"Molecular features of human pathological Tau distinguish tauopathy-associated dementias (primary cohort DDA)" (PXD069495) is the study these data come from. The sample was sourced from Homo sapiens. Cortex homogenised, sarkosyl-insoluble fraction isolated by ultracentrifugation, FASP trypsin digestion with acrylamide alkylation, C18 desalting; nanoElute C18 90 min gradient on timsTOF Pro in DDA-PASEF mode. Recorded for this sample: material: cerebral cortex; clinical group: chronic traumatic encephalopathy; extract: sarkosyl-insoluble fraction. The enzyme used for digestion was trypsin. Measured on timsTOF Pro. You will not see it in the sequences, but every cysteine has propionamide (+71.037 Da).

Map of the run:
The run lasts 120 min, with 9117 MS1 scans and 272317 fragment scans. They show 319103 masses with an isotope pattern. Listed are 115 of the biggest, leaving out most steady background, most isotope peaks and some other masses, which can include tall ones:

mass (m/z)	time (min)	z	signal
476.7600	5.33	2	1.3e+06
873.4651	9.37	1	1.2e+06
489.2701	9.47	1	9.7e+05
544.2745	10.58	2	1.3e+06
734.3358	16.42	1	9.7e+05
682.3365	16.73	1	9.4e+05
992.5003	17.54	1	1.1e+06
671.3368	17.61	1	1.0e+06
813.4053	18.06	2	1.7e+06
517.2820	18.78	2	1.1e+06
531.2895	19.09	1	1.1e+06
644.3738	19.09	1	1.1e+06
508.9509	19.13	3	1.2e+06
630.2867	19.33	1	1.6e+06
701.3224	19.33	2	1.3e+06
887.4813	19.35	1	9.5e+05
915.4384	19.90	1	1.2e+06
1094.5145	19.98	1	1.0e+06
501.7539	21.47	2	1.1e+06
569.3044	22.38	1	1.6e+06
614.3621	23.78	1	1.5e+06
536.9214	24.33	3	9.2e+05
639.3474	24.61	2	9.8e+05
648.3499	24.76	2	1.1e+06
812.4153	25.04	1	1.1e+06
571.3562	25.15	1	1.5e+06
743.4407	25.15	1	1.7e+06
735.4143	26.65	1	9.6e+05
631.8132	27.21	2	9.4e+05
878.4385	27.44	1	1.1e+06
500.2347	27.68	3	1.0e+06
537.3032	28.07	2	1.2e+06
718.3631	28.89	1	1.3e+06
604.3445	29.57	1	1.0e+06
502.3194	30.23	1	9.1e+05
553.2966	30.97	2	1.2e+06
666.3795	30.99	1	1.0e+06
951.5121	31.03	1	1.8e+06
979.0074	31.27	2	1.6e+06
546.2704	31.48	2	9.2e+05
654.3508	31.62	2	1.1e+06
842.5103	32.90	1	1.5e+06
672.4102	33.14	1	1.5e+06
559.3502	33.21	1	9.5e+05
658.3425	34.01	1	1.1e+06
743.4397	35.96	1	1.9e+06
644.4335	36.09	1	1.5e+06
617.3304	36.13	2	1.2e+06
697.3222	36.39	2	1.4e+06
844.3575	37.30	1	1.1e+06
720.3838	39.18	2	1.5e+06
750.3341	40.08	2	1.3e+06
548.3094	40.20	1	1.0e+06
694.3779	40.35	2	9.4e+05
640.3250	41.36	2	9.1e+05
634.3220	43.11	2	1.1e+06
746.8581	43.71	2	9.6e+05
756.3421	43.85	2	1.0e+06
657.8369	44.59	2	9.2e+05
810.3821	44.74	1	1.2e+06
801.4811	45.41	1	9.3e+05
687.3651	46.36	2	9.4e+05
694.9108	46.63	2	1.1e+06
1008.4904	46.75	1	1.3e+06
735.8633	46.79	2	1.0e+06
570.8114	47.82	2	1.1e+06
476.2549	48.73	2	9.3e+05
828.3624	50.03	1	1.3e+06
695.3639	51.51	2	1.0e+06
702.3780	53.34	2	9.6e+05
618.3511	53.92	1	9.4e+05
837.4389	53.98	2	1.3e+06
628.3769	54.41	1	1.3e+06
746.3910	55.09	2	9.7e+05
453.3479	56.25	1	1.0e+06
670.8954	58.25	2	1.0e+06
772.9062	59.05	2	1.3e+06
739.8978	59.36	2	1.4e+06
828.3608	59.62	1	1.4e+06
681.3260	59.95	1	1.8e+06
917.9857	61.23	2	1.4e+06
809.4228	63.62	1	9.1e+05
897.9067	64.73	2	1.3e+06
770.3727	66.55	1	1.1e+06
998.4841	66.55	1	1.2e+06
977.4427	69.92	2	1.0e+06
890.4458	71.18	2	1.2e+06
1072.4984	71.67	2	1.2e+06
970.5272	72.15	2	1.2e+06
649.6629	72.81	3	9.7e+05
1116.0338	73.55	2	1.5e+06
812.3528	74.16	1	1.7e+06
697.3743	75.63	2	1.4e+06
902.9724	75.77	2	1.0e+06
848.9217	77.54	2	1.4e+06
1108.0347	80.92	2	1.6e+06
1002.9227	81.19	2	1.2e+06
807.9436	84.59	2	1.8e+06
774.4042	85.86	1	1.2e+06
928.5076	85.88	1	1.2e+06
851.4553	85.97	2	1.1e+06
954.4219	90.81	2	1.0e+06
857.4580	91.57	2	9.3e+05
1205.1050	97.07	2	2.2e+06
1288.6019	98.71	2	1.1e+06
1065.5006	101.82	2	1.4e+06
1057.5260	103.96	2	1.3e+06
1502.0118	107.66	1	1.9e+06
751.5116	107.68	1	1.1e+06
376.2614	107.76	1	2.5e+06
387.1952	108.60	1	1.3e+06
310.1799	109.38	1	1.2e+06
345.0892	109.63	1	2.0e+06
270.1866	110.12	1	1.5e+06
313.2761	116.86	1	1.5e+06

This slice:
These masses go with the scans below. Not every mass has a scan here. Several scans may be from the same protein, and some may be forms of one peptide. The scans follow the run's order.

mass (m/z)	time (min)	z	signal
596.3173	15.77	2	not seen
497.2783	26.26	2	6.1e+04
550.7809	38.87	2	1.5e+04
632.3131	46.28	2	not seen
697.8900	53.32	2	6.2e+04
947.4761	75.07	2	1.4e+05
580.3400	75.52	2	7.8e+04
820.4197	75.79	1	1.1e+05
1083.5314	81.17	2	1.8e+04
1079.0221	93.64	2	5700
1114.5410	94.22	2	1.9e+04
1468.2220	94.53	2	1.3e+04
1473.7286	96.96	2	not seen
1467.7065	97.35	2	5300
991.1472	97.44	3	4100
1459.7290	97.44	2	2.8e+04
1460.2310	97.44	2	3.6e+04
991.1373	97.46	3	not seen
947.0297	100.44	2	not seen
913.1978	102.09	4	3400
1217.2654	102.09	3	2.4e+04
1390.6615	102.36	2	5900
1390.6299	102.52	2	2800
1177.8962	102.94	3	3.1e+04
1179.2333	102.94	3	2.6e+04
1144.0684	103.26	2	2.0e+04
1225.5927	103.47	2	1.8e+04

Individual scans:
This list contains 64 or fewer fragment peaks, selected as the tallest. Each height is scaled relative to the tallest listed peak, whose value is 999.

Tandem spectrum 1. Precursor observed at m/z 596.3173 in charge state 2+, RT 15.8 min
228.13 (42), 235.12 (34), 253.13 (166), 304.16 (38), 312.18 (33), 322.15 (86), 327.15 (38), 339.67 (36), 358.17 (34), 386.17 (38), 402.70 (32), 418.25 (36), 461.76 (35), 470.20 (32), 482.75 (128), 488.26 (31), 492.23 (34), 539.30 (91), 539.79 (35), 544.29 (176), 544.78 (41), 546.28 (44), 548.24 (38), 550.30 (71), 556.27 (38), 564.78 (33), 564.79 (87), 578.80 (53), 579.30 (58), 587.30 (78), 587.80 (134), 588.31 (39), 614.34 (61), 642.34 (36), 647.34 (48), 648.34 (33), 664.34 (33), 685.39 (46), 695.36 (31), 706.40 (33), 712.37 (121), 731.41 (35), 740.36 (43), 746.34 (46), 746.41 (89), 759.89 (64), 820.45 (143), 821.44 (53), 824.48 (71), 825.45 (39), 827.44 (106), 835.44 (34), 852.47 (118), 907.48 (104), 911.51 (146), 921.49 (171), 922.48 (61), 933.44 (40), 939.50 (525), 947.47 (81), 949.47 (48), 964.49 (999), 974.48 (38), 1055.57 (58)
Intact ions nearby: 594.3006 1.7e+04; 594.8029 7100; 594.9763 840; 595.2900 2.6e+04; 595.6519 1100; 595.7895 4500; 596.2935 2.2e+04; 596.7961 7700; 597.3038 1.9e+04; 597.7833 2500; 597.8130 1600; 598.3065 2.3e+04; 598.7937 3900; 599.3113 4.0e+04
Proposed peptide: NIGSNRPLSPH
How sure: very strong
Fragment ions: 253.13 = y_2 +PH | 550.30 = y_5 +PLS | 706.40 = y_6 +R | 820.45 = y_7 +N | 907.48 = y_8 +S | 964.49 = y_9 +G | 482.75 = y_9²⁺ | 539.30 = y_10²⁺ +I | 228.13 = b_2 +NI | 642.34 = b_6 | 852.47 = b_8 +PL | 939.50 = b_9 +S | 235.12 = y_2-H2O | 322.15 = y_3-H2O | 947.47 = y_9-NH3 | 835.44 = b_8-NH3 | 921.49 = b_9-H2O | 922.48 = b_9-NH3 | 614.34 = a_6 | 824.48 = a_8 | 911.51 = a_9 | 587.30 = prec-H2O²⁺ | 587.80 = prec-NH3²⁺

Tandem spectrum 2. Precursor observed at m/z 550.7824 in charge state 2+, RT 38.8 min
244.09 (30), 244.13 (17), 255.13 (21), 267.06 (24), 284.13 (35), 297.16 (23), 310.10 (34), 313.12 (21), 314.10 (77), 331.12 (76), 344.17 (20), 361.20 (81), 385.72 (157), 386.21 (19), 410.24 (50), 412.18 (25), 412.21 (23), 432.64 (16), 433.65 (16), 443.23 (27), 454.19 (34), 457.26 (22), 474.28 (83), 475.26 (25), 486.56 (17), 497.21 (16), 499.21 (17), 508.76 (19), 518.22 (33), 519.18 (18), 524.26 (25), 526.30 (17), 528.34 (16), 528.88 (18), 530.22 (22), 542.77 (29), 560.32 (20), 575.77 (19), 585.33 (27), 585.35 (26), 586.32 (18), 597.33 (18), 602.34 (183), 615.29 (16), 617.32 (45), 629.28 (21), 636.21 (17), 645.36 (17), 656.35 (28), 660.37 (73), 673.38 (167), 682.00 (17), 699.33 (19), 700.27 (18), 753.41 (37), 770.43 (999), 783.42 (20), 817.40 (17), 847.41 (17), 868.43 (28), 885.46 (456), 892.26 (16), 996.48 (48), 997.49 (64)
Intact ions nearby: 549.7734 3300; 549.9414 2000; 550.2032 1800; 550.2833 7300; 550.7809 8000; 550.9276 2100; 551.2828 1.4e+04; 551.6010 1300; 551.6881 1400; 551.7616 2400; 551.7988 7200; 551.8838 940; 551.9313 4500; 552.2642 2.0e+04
Proposed peptide: SQDPAQIWR
How sure: very strong
Fragment ions: 361.20 = y_2 +WR | 474.28 = y_3 +I | 602.34 = y_4 +Q | 673.38 = y_5 +A | 770.43 = y_6 +P | 385.72 = y_6²⁺ | 885.46 = y_7 +D | 443.23 = y_7²⁺ | 331.12 = b_3 +SQD | 499.21 = b_5 +PA | 344.17 = y_2-NH3 | 457.26 = y_3-NH3 | 656.35 = y_5-NH3 | 753.41 = y_6-NH3 | 868.43 = y_7-NH3 | 996.48 = y_8-NH3 | 313.12 = b_3-H2O | 314.10 = b_3-NH3 | 244.09 = internal-QD | 284.13 = internal-DPA | 297.16 = internal-PAQ | 410.24 = internal-PAQI | 412.18 = internal-QDPA

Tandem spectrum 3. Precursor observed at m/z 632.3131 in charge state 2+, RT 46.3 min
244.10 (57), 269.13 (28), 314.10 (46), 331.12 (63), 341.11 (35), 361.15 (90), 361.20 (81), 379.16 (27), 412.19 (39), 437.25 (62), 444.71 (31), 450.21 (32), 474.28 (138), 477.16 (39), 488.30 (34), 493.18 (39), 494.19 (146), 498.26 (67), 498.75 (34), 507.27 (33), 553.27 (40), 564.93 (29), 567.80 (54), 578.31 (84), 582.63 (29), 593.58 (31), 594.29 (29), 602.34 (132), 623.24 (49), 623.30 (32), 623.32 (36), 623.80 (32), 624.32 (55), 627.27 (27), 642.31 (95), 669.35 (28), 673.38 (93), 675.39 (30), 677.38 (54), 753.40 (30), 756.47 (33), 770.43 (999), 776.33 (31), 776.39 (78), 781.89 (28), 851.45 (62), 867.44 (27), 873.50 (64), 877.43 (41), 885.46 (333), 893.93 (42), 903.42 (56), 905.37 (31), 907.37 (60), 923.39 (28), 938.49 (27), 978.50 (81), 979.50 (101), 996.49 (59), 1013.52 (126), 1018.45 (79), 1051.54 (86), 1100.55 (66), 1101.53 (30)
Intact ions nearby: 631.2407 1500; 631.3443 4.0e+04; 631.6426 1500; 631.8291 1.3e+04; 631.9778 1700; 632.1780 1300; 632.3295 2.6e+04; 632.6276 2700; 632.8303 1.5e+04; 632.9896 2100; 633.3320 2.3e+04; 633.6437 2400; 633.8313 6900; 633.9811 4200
Against scan 2, the neutral mass is about 163.06 Da heavier. Shared peaks include that scan's y_2, y_3, y_4, y_5, y_6 and y_7. Shifted by that mass: scan 2's b_3 to 494.19 (b_4 here).
Proposed peptide: YSQDPAQIWR
How sure: very strong
Fragment ions: 361.20 = y_2 +WR | 474.28 = y_3 +I | 602.34 = y_4 +Q | 673.38 = y_5 +A | 770.43 = y_6 +P | 885.46 = y_7 +D | 1013.52 = y_8 +Q | 1100.55 = y_9 +S | 379.16 = b_3 +YSQ | 494.19 = b_4 +D | 903.42 = b_8 | 753.40 = y_6-NH3 | 867.44 = y_7-H2O | 996.49 = y_8-NH3 | 498.26 = y_8-H2O²⁺ | 498.75 = y_8-NH3²⁺ | 361.15 = b_3-H2O | 477.16 = b_4-NH3 | 623.30 = prec-H2O²⁺ | 623.80 = prec-NH3²⁺ | 331.12 = internal-SQD | 412.19 = internal-QDPA

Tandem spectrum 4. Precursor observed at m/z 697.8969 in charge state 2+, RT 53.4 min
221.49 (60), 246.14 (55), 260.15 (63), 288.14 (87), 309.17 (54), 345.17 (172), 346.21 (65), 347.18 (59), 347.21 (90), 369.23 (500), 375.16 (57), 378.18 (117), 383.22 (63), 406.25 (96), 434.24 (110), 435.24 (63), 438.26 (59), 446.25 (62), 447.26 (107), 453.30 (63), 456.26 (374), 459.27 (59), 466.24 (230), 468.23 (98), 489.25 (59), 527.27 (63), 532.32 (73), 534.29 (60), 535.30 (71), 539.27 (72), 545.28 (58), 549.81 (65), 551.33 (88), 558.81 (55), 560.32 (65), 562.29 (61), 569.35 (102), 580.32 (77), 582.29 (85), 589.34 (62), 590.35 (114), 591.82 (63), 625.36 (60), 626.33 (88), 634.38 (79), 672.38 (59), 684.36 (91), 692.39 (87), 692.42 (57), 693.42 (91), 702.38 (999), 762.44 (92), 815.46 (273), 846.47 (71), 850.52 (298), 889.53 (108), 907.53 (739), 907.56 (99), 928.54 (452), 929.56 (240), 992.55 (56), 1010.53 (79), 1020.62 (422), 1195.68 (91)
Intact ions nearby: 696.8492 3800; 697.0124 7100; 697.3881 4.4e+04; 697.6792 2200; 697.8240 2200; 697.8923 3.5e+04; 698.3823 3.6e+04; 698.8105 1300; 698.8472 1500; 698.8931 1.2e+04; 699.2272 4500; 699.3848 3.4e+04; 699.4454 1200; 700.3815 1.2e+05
Proposed peptide: SLCLGPALIHTAK
How sure: strong
Fragment ions: 456.26 = y_4 | 569.35 = y_5 +I | 850.52 = y_8 +PAL | 907.53 = y_9 +G | 1020.62 = y_10 +L | 375.16 = b_3 +SLC | 545.28 = b_5 +LG | 551.33 = y_5-H2O | 889.53 = y_9-H2O | 527.27 = b_5-H2O | 580.32 = b_11-H2O²⁺ | 347.18 = a_3

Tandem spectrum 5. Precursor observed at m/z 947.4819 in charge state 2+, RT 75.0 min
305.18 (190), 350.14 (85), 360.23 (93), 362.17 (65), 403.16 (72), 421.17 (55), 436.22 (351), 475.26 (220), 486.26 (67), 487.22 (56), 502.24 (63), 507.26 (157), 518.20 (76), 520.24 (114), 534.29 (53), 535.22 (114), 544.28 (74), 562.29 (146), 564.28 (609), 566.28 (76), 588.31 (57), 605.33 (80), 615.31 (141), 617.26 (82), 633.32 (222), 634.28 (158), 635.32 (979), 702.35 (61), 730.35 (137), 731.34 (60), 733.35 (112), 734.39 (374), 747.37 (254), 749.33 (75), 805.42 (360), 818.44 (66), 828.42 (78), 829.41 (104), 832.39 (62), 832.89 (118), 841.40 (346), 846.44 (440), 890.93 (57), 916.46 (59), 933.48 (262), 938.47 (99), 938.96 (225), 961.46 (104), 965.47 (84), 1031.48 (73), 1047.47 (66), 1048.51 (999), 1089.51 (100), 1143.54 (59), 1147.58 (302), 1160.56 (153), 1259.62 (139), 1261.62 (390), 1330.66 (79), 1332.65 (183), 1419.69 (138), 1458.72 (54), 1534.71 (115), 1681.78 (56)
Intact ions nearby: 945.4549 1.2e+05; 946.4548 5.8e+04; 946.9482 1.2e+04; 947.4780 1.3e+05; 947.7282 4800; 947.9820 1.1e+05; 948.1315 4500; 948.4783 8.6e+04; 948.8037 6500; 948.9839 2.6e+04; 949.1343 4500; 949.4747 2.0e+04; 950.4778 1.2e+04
Proposed peptide: IVFDSANVDQAVAGAMASK
How sure: very strong
Fragment ions: 305.18 = y_3 +ASK | 436.22 = y_4 +M | 507.26 = y_5 +A | 564.28 = y_6 +G | 635.32 = y_7 +A | 734.39 = y_8 +V | 805.42 = y_9 +A | 933.48 = y_10 +Q | 1048.51 = y_11 +D | 1147.58 = y_12 +V | 1261.62 = y_13 +N | 1332.65 = y_14 +A | 1419.69 = y_15 +S | 1534.71 = y_16 +D | 1681.78 = y_17 +F | 841.40 = y_17²⁺ | 890.93 = y_18²⁺ +V | 360.23 = b_3 +IVF | 475.26 = b_4 +D | 562.29 = b_5 +S | 633.32 = b_6 +A | 747.37 = b_7 +N | 846.44 = b_8 +V | 961.46 = b_9 +D | 1089.51 = b_10 +Q | 1160.56 = b_11 +A | 1259.62 = b_12 +V | 1330.66 = b_13 +A | 1458.72 = b_15 +GA | 916.46 = y_10-NH3 | 1031.48 = y_11-NH3 | 832.39 = y_17-H2O²⁺ | 832.89 = y_17-NH3²⁺ | 544.28 = b_5-H2O | 615.31 = b_6-H2O | 730.35 = b_7-NH3 | 828.42 = b_8-H2O | 829.41 = b_8-NH3 | 1143.54 = b_11-NH3 | 534.29 = a_5 | 605.33 = a_6 | 818.44 = a_8 | 938.47 = prec-H2O²⁺ | 938.96 = prec-NH3²⁺ | 350.14 = internal-FDS | 362.17 = internal-VFD | 421.17 = internal-FDSA

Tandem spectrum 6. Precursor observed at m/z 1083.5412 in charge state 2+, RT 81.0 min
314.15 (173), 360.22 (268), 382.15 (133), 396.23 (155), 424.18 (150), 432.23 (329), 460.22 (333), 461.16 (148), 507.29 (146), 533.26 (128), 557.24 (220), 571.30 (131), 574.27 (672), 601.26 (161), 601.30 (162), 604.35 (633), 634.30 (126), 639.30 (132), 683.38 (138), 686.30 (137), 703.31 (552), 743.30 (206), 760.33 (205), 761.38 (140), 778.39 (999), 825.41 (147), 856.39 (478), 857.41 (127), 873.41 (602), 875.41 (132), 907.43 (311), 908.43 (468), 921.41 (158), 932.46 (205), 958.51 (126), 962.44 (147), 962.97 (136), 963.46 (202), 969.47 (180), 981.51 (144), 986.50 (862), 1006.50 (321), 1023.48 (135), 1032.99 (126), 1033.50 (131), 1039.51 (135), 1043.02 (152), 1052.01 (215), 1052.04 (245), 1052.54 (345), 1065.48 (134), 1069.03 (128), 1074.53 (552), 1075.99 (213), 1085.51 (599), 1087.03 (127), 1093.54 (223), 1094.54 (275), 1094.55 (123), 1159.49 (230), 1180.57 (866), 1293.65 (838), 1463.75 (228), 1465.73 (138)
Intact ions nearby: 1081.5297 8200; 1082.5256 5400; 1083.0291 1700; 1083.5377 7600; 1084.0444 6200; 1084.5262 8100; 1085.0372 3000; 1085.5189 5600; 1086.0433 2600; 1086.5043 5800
Proposed peptide: GM(ox)VGVNEGLISSVECPFGGVK
How sure: very strong
Fragment ions: 360.22 = y_4 | 507.29 = y_5 +F | 604.35 = y_6 +P | 778.39 = y_7 +C | 907.43 = y_8 +E | 1006.50 = y_9 +V | 1093.54 = y_10 +S | 1180.57 = y_11 +S | 1293.65 = y_12 +I | 1463.75 = y_14 +GL | 981.51 = y_19²⁺ | 460.22 = b_5 | 574.27 = b_6 +N | 703.31 = b_7 +E | 760.33 = b_8 +G | 873.41 = b_9 +L | 986.50 = b_10 +I | 396.23 = b_5-CH4SO | 557.24 = b_6-NH3 | 743.30 = b_8-NH3 | 856.39 = b_9-NH3 | 969.47 = b_10-NH3 | 958.51 = a_10 | 1074.53 = prec-H2O²⁺ | 1094.54 = y_10+i

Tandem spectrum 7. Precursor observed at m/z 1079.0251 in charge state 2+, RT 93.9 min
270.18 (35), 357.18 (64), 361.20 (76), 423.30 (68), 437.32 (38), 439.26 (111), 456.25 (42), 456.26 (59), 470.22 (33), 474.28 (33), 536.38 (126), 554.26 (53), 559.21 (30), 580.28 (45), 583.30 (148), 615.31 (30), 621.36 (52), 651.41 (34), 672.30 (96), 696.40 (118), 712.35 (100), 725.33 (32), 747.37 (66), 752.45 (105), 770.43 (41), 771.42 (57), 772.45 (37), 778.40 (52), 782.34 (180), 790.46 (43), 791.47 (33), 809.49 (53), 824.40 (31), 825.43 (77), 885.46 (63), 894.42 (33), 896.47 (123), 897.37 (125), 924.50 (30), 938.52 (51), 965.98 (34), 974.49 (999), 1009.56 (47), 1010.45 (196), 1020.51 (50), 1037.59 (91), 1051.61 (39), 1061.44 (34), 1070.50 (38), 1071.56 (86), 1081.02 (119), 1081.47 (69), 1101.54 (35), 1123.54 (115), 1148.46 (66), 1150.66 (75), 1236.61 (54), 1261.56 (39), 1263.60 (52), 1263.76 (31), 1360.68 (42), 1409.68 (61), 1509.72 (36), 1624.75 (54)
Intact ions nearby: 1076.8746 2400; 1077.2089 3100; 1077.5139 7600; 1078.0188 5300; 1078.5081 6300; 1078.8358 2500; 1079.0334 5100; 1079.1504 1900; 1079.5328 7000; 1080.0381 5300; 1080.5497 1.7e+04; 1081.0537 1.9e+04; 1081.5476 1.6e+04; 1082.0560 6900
Relative to scan 3, this peptide measures about 893.42 Da heavier. The peaks in common include scan 3's y_2, y_3, y_6 and y_7.
Proposed peptide: ADVGLAGYFYSQDPAQIWR
How sure: moderate
Fragment ions: 361.20 = y_2 +WR | 474.28 = y_3 +I | 770.43 = y_6 +PAQ | 885.46 = y_7 +D | 1263.60 = y_10 +YSQ | 456.25 = b_5 | 747.37 = b_8 +AGY | 894.42 = b_9 +F | 1070.50 = prec-NH3²⁺

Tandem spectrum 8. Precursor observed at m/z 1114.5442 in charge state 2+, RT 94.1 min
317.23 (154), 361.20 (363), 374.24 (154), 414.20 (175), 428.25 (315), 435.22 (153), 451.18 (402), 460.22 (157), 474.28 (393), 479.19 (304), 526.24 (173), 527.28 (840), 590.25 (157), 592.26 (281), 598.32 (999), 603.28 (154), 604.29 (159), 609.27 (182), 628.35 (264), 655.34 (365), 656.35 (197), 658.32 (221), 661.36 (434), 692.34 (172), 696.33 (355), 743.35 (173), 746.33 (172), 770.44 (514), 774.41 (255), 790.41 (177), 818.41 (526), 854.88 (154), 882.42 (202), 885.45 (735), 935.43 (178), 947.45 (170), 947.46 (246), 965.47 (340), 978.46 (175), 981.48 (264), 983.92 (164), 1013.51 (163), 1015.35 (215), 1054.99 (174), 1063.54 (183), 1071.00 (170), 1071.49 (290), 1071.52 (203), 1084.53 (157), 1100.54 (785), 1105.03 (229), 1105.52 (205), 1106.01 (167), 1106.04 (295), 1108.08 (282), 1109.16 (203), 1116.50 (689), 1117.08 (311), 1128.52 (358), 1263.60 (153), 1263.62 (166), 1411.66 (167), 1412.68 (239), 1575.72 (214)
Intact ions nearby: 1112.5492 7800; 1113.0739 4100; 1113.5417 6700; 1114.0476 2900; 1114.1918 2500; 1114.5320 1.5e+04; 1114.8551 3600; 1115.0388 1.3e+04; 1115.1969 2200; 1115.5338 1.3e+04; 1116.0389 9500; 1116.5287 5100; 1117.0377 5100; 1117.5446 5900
Compared with scan 3, the neutral mass is about 964.46 Da heavier. Recurring here: that scan's y_2, y_3, y_6, y_7, y_8 and y_9.
Proposed peptide: AADVGLAGYFYSQDPAQIWR
How sure: very strong
Fragment ions: 361.20 = y_2 +WR | 474.28 = y_3 +I | 770.44 = y_6 +PAQ | 885.45 = y_7 +D | 1013.51 = y_8 +Q | 1100.54 = y_9 +S | 1263.62 = y_10 +Y | 414.20 = b_5 | 527.28 = b_6 +L | 598.32 = b_7 +A | 655.34 = b_8 +G | 818.41 = b_9 +Y | 965.47 = b_10 +F | 1128.52 = b_11 +Y | 656.35 = y_5-NH3 | 947.46 = b_10-H2O | 790.41 = a_9 | 1105.52 = prec-H2O²⁺ | 1106.04 = prec-NH3²⁺

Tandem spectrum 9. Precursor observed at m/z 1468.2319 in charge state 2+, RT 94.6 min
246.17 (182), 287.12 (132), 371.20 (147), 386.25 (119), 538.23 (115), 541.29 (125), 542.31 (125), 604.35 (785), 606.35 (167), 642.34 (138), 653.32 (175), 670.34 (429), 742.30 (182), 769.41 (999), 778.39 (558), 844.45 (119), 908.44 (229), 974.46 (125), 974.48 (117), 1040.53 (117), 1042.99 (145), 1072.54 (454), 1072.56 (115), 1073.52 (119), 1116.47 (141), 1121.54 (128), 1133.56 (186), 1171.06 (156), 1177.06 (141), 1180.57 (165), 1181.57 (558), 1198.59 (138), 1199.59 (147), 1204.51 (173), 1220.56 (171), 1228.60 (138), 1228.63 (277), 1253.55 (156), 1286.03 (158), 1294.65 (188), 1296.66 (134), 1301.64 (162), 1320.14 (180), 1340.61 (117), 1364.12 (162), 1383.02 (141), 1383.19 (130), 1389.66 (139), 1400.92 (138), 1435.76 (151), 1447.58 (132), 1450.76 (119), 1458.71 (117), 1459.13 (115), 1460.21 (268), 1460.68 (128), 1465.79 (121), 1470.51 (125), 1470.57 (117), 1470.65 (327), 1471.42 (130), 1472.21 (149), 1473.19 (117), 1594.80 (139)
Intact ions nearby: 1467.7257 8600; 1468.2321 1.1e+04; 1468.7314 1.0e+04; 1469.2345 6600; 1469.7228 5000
Proposed peptide: no peptide assigned

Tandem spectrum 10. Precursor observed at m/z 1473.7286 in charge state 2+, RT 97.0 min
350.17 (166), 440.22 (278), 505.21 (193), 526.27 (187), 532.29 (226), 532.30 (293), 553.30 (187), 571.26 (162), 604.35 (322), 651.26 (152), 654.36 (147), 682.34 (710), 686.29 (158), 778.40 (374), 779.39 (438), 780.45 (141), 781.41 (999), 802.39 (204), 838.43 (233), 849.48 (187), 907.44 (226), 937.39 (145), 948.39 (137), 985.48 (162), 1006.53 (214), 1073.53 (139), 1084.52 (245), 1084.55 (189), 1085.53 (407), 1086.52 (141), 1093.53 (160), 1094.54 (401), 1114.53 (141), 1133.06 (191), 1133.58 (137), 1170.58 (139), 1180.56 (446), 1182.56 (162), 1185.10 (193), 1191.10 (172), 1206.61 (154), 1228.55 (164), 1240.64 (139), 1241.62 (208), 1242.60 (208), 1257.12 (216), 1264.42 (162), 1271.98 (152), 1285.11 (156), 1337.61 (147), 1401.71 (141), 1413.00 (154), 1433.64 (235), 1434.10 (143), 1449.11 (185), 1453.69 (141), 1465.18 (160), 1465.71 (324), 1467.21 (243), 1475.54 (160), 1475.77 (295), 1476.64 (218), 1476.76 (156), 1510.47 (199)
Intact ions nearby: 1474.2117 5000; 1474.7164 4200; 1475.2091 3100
Proposed peptide: no peptide assigned

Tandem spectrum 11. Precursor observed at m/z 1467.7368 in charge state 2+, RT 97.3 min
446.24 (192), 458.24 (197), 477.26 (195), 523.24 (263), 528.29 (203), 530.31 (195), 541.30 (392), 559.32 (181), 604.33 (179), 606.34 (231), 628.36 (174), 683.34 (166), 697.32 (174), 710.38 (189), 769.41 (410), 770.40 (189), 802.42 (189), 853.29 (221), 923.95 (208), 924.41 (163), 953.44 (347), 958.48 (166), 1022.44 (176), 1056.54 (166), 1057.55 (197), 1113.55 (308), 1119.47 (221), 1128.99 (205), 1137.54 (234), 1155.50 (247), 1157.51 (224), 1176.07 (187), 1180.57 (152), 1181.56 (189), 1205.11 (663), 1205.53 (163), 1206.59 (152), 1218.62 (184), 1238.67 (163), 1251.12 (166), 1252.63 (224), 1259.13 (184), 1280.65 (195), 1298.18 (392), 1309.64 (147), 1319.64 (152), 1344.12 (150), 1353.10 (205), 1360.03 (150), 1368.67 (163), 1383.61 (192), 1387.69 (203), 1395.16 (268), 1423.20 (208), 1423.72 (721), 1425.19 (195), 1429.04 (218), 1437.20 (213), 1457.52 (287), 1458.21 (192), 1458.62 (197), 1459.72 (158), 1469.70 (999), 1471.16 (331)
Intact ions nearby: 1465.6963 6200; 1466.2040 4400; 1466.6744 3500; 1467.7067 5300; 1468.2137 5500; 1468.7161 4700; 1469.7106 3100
Proposed peptide: unknown

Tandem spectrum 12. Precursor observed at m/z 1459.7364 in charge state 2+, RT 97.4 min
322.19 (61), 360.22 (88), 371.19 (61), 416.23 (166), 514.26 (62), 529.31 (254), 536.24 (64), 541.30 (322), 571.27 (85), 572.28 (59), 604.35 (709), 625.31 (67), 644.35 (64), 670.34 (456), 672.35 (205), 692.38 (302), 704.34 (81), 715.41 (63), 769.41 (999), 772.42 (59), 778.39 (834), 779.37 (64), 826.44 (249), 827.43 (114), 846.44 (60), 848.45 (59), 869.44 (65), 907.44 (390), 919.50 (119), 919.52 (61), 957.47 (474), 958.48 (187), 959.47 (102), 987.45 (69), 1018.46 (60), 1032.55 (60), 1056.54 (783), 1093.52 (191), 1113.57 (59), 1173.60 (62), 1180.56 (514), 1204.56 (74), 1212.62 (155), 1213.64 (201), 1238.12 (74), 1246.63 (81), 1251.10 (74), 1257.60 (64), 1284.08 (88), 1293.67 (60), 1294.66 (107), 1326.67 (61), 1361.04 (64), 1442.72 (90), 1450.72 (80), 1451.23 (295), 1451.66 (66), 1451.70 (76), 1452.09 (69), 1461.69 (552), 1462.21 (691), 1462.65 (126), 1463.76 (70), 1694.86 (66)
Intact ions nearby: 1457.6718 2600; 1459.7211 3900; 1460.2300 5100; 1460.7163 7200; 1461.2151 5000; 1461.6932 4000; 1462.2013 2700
Against scan 6, this peptide measures about 752.39 Da heavier. Shared peaks include scan 6's y_4, y_6, y_7, y_8, y_10, y_11, y_12 and y_14. Shifted by that mass: scan 6's b_5 to 1212.62 (b_12 here), b_6 to 1326.67 (b_13 here).
Proposed peptide: VAEQLEVGMVGVNEGLISSVECPFGGVK
How sure: very strong
Fragment ions: 360.22 = y_4 | 604.35 = y_6 +PF | 778.39 = y_7 +C | 907.44 = y_8 +E | 1093.52 = y_10 +SV | 1180.56 = y_11 +S | 1293.67 = y_12 +I | 1463.76 = y_14 +GL | 541.30 = b_5 | 670.34 = b_6 +E | 769.41 = b_7 +V | 826.44 = b_8 +G | 957.47 = b_9 +M | 1056.54 = b_10 +V | 1113.57 = b_11 +G | 1212.62 = b_12 +V | 1326.67 = b_13 +N | 1450.72 = prec-H2O²⁺ | 1451.23 = prec-NH3²⁺ | 371.19 = internal-EQL | 1213.64 = b_12+i
Probable co-eluting peptide: EALEAESAWCYLYGTGSVAGVYLPGSR [z=2] - 529.31 = y_5 | 692.38 = y_6 | 919.50 = y_9 | 987.45 = b_9

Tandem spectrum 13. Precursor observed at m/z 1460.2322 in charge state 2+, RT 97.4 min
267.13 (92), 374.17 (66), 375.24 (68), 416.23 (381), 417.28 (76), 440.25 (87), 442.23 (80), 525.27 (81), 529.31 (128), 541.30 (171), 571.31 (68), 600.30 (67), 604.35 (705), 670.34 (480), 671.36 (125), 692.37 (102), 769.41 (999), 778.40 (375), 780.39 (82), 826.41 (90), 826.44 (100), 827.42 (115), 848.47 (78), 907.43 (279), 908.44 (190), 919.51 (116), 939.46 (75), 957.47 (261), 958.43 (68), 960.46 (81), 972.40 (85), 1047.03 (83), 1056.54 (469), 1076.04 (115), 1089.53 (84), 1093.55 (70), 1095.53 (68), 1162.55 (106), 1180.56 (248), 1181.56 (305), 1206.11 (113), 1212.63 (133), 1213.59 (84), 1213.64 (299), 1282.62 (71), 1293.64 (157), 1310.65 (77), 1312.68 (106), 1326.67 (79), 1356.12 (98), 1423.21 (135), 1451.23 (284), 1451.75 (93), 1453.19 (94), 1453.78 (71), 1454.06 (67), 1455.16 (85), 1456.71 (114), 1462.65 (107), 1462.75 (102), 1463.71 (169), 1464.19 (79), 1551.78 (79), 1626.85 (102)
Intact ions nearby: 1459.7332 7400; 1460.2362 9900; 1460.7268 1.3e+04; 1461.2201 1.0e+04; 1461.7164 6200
Against scan 12, this peptide measures about 0.99 Da heavier. The peaks in common include scan 12's b_8, b_9, b_10, b_12, y_6, y_7, y_8 and y_11.
Proposed peptide: VAEQLEVGMVGVN(deam)EGLISSVECPFGGVK
How sure: moderate
Lower-ranked matches: VAEQLEVGMVGVNEGLISSVECPFGGVK picked at isotope +1 (very weak)
Fragment ions under the best match: 604.35 = y_6 | 778.40 = y_7 +C | 907.43 = y_8 +E | 1093.55 = y_10 +SV | 1180.56 = y_11 +S | 1293.64 = y_12 +I | 1076.04 = y_21²⁺ | 1310.65 = y_25²⁺ | 541.30 = b_5 | 670.34 = b_6 +E | 769.41 = b_7 +V | 826.44 = b_8 +G | 957.47 = b_9 +M | 1056.54 = b_10 +V | 1212.63 = b_12 +GV | 1456.71 = b_14 +N(deam)E | 1162.55 = y_11-H2O | 1181.56 = y_23-NH3²⁺ | 939.46 = b_9-H2O | 1095.53 = b_11-H2O | 1451.23 = prec-H2O²⁺ | 442.23 = internal-AEQL

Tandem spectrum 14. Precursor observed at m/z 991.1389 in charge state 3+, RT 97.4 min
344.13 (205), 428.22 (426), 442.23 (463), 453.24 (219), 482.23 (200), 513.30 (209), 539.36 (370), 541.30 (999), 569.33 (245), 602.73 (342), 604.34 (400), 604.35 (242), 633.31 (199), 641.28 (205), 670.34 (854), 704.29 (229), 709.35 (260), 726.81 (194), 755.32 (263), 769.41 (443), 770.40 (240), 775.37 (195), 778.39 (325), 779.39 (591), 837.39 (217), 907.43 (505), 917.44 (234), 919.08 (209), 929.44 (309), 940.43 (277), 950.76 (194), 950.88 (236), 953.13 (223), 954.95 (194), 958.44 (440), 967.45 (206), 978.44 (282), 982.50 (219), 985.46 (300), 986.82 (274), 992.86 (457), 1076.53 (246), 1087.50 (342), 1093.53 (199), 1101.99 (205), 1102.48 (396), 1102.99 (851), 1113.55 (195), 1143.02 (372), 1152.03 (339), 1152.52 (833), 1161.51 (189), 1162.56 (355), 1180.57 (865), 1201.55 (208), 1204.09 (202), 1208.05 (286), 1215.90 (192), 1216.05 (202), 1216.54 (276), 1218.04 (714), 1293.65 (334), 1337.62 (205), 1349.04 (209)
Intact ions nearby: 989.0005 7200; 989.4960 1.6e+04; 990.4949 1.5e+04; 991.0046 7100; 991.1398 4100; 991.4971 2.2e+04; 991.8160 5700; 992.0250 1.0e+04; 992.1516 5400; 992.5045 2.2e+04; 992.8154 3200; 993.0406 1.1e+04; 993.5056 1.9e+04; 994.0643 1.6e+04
Proposed peptide: VAEQLEVGMVGVNEGLISSVECPFGGVK, carrying an iron(III) ion in place of three protons (+52.911 Da) at an undetermined site
How sure: weak
Fragment ions: 604.34 = y_6 | 778.39 = y_7 +C | 907.43 = y_8 +E | 1093.53 = y_10 +SV | 1180.57 = y_11 +S | 1293.65 = y_12 +I | 958.44 = y_18²⁺ | 1101.99 = y_21²⁺ +GMV | 1216.05 = y_23²⁺ +EV | 428.22 = b_4 | 541.30 = b_5 +L | 670.34 = b_6 +E | 769.41 = b_7 +V | 1113.55 = b_11 | 1162.56 = y_11-H2O | 1143.02 = y_22-NH3²⁺ | 940.43 = b_9-NH3 | 513.30 = a_5 | 985.46 = prec-NH3³⁺ | 442.23 = internal-AEQL

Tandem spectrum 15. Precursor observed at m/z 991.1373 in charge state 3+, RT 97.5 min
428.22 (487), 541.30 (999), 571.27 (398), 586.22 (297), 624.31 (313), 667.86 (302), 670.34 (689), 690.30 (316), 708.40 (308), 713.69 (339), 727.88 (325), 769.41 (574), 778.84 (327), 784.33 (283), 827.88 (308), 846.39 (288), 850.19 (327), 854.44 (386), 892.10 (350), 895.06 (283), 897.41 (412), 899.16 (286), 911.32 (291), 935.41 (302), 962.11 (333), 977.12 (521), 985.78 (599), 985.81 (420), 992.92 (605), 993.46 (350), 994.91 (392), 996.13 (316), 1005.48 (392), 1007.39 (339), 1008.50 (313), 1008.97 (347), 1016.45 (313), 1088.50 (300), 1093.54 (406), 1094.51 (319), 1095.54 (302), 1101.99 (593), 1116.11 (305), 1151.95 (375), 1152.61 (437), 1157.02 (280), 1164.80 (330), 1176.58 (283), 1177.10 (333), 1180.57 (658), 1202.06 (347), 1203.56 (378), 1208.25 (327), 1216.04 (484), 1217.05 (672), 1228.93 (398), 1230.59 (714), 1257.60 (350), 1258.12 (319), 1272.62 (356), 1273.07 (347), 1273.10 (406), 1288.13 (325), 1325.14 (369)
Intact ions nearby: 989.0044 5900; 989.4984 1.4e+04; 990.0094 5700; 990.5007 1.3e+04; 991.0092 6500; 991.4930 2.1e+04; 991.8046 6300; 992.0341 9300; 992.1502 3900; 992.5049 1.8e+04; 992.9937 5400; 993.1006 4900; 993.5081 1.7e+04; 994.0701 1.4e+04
Proposed peptide: VAEQLEVGMVGVNEGLISSVECPFGGVK + an iron(III) ion in place of three protons (+52.911 Da) (site open)
How sure: weak
Fragment ions: 1093.54 = y_10 | 1180.57 = y_11 +S | 1101.99 = y_21²⁺ | 1216.04 = y_23²⁺ +EV | 428.22 = b_4 | 541.30 = b_5 +L | 670.34 = b_6 +E | 769.41 = b_7 +V | 1095.54 = b_11-H2O

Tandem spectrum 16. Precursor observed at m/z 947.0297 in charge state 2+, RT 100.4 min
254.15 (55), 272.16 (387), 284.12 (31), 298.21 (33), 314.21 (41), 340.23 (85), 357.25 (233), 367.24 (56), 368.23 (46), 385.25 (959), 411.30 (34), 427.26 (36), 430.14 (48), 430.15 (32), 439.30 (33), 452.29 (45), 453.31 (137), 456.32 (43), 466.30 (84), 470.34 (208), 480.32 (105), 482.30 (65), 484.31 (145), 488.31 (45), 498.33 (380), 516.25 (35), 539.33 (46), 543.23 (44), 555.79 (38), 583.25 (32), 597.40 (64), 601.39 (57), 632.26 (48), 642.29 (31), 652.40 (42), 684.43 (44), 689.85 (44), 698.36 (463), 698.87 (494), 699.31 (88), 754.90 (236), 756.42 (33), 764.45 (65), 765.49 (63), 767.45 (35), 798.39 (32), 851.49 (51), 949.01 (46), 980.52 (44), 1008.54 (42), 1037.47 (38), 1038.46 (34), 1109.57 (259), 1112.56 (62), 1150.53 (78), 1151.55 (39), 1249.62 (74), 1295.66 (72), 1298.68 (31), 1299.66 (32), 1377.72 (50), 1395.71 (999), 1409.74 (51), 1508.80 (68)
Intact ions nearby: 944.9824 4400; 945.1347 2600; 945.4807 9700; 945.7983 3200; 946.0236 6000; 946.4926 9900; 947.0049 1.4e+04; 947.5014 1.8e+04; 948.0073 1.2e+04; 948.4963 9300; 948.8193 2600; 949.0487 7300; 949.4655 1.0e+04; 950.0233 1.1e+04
Proposed peptide: SALLLPGNFESYLELVK
How sure: very strong
Fragment ions: 488.31 = y_4 | 601.39 = y_5 +L | 764.45 = y_6 +Y | 851.49 = y_7 +S | 980.52 = y_8 +E | 1298.68 = y_11 +GNF | 1395.71 = y_12 +P | 698.36 = y_12²⁺ | 1508.80 = y_13 +L | 754.90 = y_13²⁺ | 272.16 = b_3 +SAL | 385.25 = b_4 +L | 498.33 = b_5 +L | 652.40 = b_7 +PG | 555.79 = y_9-NH3²⁺ | 1377.72 = y_12-H2O | 689.85 = y_12-NH3²⁺ | 254.15 = b_3-H2O | 367.24 = b_4-H2O | 480.32 = b_5-H2O | 1112.56 = b_11-NH3 | 357.25 = a_4 | 470.34 = a_5 | 298.21 = internal-ALL | 411.30 = internal-ALLL | 632.26 = internal-PGNFES | 698.87 = y_12²⁺+i

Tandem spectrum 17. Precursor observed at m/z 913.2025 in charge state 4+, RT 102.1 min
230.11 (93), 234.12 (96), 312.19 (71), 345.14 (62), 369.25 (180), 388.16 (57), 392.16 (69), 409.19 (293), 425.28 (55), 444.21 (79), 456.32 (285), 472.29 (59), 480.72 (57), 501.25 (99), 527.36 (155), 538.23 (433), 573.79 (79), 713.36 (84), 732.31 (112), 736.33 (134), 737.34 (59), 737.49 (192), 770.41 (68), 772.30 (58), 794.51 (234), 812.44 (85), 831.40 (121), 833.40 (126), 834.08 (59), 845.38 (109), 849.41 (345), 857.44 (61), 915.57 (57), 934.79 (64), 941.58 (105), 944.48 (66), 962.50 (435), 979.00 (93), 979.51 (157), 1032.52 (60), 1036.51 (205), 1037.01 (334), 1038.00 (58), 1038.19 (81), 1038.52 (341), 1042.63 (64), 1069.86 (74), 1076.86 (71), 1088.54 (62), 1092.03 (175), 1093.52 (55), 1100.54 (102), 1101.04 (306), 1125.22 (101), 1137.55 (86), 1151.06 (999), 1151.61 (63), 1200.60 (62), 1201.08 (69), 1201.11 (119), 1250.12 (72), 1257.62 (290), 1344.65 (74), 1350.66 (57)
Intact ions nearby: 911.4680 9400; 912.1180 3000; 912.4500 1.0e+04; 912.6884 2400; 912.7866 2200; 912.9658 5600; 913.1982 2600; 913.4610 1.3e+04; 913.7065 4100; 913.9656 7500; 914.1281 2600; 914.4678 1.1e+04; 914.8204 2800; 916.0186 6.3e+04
Proposed peptide: NFFEPTLLCNVTQDMLCTHEETFGPLAPVIK
How sure: very strong
Fragment ions: 456.32 = y_4 | 527.36 = y_5 +A | 737.49 = y_7 +PL | 369.25 = y_7²⁺ | 794.51 = y_8 +G | 941.58 = y_9 +F | 1042.63 = y_10 +T | 979.00 = y_17²⁺ | 1036.51 = y_18²⁺ +D | 1100.54 = y_19²⁺ +Q | 1151.06 = y_20²⁺ +T | 1200.60 = y_21²⁺ +V | 1257.62 = y_22²⁺ +N | 1344.65 = y_23²⁺ +C | 1038.19 = y_27³⁺ | 409.19 = b_3 +NFF | 538.23 = b_4 +E | 736.33 = b_6 +PT | 849.41 = b_7 +L | 962.50 = b_8 +L | 1092.03 = y_19-NH3²⁺ | 392.16 = b_3-NH3 | 831.40 = b_7-H2O | 944.48 = b_8-H2O | 234.12 = a_2 | 230.11 = internal-TQ | 312.19 = internal-PTL | 425.28 = internal-PTLL | 444.21 = internal-VTQD | 501.25 = internal-LCNV | 979.51 = y_17²⁺+i | 1037.01 = y_18²⁺+i | 1201.11 = y_21²⁺+i

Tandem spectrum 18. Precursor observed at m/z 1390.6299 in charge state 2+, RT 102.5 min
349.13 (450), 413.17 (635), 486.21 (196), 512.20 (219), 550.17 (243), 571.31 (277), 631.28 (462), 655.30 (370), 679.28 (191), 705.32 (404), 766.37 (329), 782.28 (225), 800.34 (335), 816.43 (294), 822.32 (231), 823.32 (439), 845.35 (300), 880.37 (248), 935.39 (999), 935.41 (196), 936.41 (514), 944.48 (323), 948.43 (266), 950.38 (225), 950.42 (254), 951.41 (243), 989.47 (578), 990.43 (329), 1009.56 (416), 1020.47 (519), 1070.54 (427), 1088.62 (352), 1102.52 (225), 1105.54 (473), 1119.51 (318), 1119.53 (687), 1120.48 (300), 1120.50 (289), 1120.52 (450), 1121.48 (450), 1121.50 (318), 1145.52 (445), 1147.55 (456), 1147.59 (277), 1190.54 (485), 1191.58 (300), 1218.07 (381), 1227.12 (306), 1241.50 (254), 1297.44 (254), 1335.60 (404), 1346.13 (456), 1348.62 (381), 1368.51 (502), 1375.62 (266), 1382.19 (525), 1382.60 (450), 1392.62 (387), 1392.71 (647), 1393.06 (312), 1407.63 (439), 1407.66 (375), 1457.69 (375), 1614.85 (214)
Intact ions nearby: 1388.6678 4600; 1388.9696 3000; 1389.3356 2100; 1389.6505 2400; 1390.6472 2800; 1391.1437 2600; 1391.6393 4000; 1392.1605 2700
Proposed peptide: FDTEEEAIAIANAADVGLAGYFYSQD
How sure: strong
Fragment ions: 349.13 = y_3 +SQD | 512.20 = y_4 +Y | 950.38 = y_8 | 1120.50 = y_10 +GL | 822.32 = b_7 | 935.39 = b_8 +I | 1119.51 = b_10 +AI | 1190.54 = b_11 +A | 1375.62 = b_13 +NA | 1121.50 = y_10+i

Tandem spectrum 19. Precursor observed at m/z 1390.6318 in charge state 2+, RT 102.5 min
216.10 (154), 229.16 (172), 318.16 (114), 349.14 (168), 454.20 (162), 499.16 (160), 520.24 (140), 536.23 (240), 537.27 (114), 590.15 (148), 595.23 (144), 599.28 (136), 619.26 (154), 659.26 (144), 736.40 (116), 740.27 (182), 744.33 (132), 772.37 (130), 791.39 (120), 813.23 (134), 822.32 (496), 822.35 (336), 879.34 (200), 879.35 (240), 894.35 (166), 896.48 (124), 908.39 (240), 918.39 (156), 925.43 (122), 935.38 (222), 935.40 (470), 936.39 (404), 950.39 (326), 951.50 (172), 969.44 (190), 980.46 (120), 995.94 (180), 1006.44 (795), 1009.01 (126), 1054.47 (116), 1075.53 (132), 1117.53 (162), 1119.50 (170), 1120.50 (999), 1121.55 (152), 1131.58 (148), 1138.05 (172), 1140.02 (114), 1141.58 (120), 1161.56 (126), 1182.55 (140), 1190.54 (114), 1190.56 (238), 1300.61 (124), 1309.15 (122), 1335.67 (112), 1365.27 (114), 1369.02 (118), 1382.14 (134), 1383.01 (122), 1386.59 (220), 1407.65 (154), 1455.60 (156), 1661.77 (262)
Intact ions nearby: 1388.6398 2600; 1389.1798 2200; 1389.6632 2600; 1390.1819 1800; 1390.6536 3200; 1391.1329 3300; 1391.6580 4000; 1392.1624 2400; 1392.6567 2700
The same precursor as scan 18 and at about the same time. The peaks in common include that scan's b_7, b_8, b_11, y_3, y_8 and y_10.
Proposed peptide: FDTEEEAIAIANAADVGLAGYFYSQD
How sure: strong
Fragment ions: 349.14 = y_3 +SQD | 659.26 = y_5 +FY | 879.35 = y_7 +GY | 950.39 = y_8 +A | 1120.50 = y_10 +GL | 1661.77 = y_16 | 822.32 = b_7 | 935.40 = b_8 +I | 1006.44 = b_9 +A | 1190.56 = b_11 +IA | 1382.14 = prec-NH3²⁺

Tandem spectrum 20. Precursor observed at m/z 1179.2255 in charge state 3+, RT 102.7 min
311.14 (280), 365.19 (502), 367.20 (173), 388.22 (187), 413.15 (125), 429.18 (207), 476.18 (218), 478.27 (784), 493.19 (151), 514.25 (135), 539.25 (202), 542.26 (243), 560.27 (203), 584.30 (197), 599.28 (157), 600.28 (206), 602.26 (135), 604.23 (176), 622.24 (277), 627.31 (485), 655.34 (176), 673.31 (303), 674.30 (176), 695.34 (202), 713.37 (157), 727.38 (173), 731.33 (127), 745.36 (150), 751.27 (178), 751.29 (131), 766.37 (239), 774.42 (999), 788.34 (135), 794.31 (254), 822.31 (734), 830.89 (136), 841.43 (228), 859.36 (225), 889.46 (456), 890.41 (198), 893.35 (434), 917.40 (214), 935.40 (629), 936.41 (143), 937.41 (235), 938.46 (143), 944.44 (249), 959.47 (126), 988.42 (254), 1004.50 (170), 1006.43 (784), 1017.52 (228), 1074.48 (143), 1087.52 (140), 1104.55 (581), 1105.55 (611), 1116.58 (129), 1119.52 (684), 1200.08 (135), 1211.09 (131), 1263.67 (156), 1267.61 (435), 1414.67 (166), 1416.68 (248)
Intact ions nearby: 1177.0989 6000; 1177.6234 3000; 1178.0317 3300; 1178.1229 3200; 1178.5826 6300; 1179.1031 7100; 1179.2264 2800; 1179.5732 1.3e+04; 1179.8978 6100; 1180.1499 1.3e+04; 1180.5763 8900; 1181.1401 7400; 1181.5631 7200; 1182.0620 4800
Against scan 19, this peptide measures about 755.41 Da heavier. Shared peaks include scan 19's b_7, b_8 and b_9. Shifted by that mass: that scan's y_3 to 1104.55 (y_9 here), y_5 to 1414.67 (y_11 here).
Proposed peptide: FDTEEEAIAIANAADVGLAGYFYSQDPAQIW(kyn)R
How sure: strong
Fragment ions: 365.19 = y_2 +W(kyn)R | 478.27 = y_3 +I | 774.42 = y_6 +PAQ | 889.46 = y_7 +D | 1017.52 = y_8 +Q | 1104.55 = y_9 +S | 1267.61 = y_10 +Y | 1414.67 = y_11 +F | 938.46 = y_16²⁺ | 493.19 = b_4 | 622.24 = b_5 +E | 751.27 = b_6 +E | 822.31 = b_7 +A | 935.40 = b_8 +I | 1006.43 = b_9 +A | 1119.52 = b_10 +I | 1087.52 = y_9-NH3 | 1200.08 = y_22-H2O²⁺ | 604.23 = b_5-H2O | 917.40 = b_8-H2O | 988.42 = b_9-H2O | 1105.55 = y_9+i

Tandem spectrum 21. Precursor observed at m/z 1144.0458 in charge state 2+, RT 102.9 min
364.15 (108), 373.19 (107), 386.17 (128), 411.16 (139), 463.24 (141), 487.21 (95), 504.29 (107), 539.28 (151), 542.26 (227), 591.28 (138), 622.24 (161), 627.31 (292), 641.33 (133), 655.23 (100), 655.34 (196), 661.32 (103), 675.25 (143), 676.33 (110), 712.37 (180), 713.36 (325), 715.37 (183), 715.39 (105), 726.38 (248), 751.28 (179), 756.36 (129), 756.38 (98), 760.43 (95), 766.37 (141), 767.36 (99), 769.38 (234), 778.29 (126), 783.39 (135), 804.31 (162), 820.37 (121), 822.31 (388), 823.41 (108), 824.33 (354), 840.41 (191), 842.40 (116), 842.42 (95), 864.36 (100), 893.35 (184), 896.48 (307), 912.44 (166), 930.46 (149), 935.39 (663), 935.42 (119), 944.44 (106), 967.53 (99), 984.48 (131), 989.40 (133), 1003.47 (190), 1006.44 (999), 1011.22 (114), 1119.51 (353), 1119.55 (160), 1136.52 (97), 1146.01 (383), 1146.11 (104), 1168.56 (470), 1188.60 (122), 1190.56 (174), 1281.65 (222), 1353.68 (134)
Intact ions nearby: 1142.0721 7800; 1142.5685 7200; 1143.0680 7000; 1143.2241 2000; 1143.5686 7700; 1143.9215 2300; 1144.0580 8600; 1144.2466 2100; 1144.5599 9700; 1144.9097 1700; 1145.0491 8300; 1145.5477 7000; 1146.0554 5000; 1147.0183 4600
Against scan 18, this peptide measures about 493.17 Da lighter. Recurring here: scan 18's b_7, b_8, b_10 and b_11.
Proposed peptide: FDTEEEAIAIANAADVGLAGYF
How sure: very strong
Fragment ions: 386.17 = y_3 +GYF | 627.31 = y_6 +GLA | 726.38 = y_7 +V | 912.44 = y_9 +AD | 1168.56 = y_12 +ANA | 1281.65 = y_13 +I | 364.15 = b_3 +FDT | 622.24 = b_5 +EE | 751.28 = b_6 +E | 822.31 = b_7 +A | 935.39 = b_8 +I | 1006.44 = b_9 +A | 1119.51 = b_10 +I | 1190.56 = b_11 +A | 823.41 = y_8-H2O | 804.31 = b_7-H2O

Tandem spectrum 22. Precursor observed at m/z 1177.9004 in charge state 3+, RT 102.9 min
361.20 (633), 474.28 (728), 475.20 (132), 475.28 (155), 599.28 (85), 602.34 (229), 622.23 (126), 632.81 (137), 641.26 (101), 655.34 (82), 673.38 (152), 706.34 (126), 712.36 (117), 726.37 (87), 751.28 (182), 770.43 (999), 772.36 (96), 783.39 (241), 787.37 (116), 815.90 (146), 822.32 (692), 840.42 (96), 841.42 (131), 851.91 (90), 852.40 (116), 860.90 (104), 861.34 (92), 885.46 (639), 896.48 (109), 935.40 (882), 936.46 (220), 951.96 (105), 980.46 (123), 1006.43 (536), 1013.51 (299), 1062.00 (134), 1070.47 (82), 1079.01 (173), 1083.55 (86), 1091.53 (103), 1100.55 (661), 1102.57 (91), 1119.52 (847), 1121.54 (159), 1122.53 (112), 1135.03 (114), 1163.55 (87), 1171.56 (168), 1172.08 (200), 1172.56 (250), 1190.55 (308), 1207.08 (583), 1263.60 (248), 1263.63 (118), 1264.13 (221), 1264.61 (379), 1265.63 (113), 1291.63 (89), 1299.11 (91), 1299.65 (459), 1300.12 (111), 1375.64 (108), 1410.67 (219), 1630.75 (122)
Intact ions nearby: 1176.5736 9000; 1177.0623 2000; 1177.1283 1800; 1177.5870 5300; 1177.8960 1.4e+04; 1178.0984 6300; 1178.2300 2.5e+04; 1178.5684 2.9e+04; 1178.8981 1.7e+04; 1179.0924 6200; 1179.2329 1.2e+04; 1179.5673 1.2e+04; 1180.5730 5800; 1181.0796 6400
Compared with scan 20, the neutral mass is about 3.98 Da lighter. Shared peaks include that scan's b_5, b_6, b_7, b_8, b_9 and b_10. Shifted by that mass, divided by the ion's charge: scan 20's y_6 to 770.43, y_9 to 1100.55, y_11 to 1410.67, y_16²⁺ to 936.46.
Proposed peptide: FDTEEEAIAIANAADVGLAGYFYSQDPAQIWR
How sure: very strong
Fragment ions: 361.20 = y_2 +WR | 474.28 = y_3 +I | 602.34 = y_4 +Q | 673.38 = y_5 +A | 770.43 = y_6 +P | 885.46 = y_7 +D | 1013.51 = y_8 +Q | 1100.55 = y_9 +S | 1263.60 = y_10 +Y | 1410.67 = y_11 +F | 787.37 = y_12²⁺ +Y | 1630.75 = y_13 +G | 815.90 = y_13²⁺ | 936.46 = y_16²⁺ +GLA | 1079.01 = y_19²⁺ +ADV | 1171.56 = y_21²⁺ +NA | 1207.08 = y_22²⁺ +A | 1263.63 = y_23²⁺ +I | 622.23 = b_5 | 751.28 = b_6 +E | 822.32 = b_7 +A | 935.40 = b_8 +I | 1006.43 = b_9 +A | 1119.52 = b_10 +I | 1190.55 = b_11 +A | 1375.64 = b_13 +NA | 1172.56 = b_11-H2O | 1264.13 = y_23²⁺+i | 1264.61 = y_10+i

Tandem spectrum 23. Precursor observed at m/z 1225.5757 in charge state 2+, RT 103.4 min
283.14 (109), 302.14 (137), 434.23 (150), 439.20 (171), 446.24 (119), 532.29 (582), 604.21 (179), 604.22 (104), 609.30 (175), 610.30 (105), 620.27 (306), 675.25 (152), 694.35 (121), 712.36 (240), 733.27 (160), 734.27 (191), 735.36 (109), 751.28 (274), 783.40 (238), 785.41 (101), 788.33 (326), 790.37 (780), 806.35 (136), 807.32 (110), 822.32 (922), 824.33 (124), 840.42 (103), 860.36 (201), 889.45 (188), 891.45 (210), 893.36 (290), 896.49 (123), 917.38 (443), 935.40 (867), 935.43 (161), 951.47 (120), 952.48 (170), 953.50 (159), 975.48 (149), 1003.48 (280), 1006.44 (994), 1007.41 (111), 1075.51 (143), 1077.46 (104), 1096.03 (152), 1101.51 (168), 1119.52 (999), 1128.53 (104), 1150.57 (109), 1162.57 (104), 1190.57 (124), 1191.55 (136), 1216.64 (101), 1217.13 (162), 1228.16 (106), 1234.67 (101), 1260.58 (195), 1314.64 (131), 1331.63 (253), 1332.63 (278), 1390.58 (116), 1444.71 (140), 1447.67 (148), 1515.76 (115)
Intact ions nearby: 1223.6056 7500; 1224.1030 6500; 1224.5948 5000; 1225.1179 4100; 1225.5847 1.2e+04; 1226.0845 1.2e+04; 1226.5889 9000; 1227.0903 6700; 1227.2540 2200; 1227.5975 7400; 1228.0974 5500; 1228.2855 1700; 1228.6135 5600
Compared with scan 21, this peptide measures about 163.06 Da heavier. Shared peaks include that scan's b_6, b_7, b_8, b_9, b_10 and b_11. Shifted by that mass: that scan's y_6 to 790.37 (y_7 here), y_7 to 889.45 (y_8 here), y_9 to 1075.51 (y_10 here), y_12 to 1331.63 (y_13 here), y_13 to 1444.71 (y_14 here).
Proposed peptide: FDTEEEAIAIANAADVGLAGYFY
How sure: strong
Fragment ions: 620.27 = y_5 | 790.37 = y_7 +GL | 889.45 = y_8 +V | 1075.51 = y_10 +AD | 1260.58 = y_12 +NA | 1331.63 = y_13 +A | 1444.71 = y_14 +I | 1515.76 = y_15 +A | 751.28 = b_6 | 822.32 = b_7 +A | 935.40 = b_8 +I | 1006.44 = b_9 +A | 1119.52 = b_10 +I | 1190.57 = b_11 +A | 1128.53 = y_11-H2O | 604.22 = b_5-H2O | 733.27 = b_6-H2O | 917.38 = b_8-H2O | 1101.51 = b_10-H2O | 439.20 = internal-AGYF | 1332.63 = y_13+i

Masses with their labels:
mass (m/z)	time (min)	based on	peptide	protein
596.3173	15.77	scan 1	NIGSNRPLSPH	SDHC
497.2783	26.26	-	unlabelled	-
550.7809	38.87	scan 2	SQDPAQIWR	ALDH5A1
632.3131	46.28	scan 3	YSQDPAQIWR	ALDH5A1
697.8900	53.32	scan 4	SLCLGPALIHTAK	SDHC
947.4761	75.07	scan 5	IVFDSANVDQAVAGAMASK	ALDH5A1
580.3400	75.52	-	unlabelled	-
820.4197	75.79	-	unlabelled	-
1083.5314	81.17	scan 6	GM(ox)VGVNEGLISSVECPFGGVK	ALDH5A1
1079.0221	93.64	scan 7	ADVGLAGYFYSQDPAQIWR (uncertain)	ALDH5A1, if the peptide is right
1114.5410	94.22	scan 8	AADVGLAGYFYSQDPAQIWR	ALDH5A1
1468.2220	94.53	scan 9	unlabelled	-
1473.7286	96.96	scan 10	unlabelled	-
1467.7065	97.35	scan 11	unlabelled	-
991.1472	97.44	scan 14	VAEQLEVGMVGVNEGLISSVECPFGGVK and an iron(III) ion in place of three protons (+52.911 Da), position not fixed by the fragments (only a guess)	ALDH5A1, if the peptide is right
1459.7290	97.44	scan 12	VAEQLEVGMVGVNEGLISSVECPFGGVK	ALDH5A1
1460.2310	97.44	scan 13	VAEQLEVGMVGVN(deam)EGLISSVECPFGGVK (uncertain)	ALDH5A1
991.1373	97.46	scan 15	VAEQLEVGMVGVNEGLISSVECPFGGVK + an iron(III) ion in place of three protons (+52.911 Da) (site open) (only a guess)	ALDH5A1, if the peptide is right
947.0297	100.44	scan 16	SALLLPGNFESYLELVK	SDHC
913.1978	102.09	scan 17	NFFEPTLLCNVTQDMLCTHEETFGPLAPVIK	ALDH5A1
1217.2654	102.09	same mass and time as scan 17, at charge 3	NFFEPTLLCNVTQDMLCTHEETFGPLAPVIK	ALDH5A1
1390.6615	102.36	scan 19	FDTEEEAIAIANAADVGLAGYFYSQD	ALDH5A1
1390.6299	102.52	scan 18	FDTEEEAIAIANAADVGLAGYFYSQD	ALDH5A1
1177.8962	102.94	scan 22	FDTEEEAIAIANAADVGLAGYFYSQDPAQIWR	ALDH5A1
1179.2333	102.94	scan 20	FDTEEEAIAIANAADVGLAGYFYSQDPAQIW(kyn)R	ALDH5A1
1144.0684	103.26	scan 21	FDTEEEAIAIANAADVGLAGYF	ALDH5A1
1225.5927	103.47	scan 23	FDTEEEAIAIANAADVGLAGYFY	ALDH5A1

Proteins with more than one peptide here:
- Scans 1, 4 and 16: 3 peptides of Succinate dehydrogenase cytochrome b560 subunit, mitochondrial (SDHC, Q99643). These scans cover residues 45-55 and 88-117 of its 169 residues.
- Scans 2, 3, 5, 6, 8, 12, 13, 17, 18, 19, 20, 21, 22 and 23: 11 peptides of Succinate-semialdehyde dehydrogenase, mitochondrial (ALDH5A1, P51649). These scans cover residues 314-332 and 418-508 of its 535 residues. Scans 7, 14 and 15 may belong here too.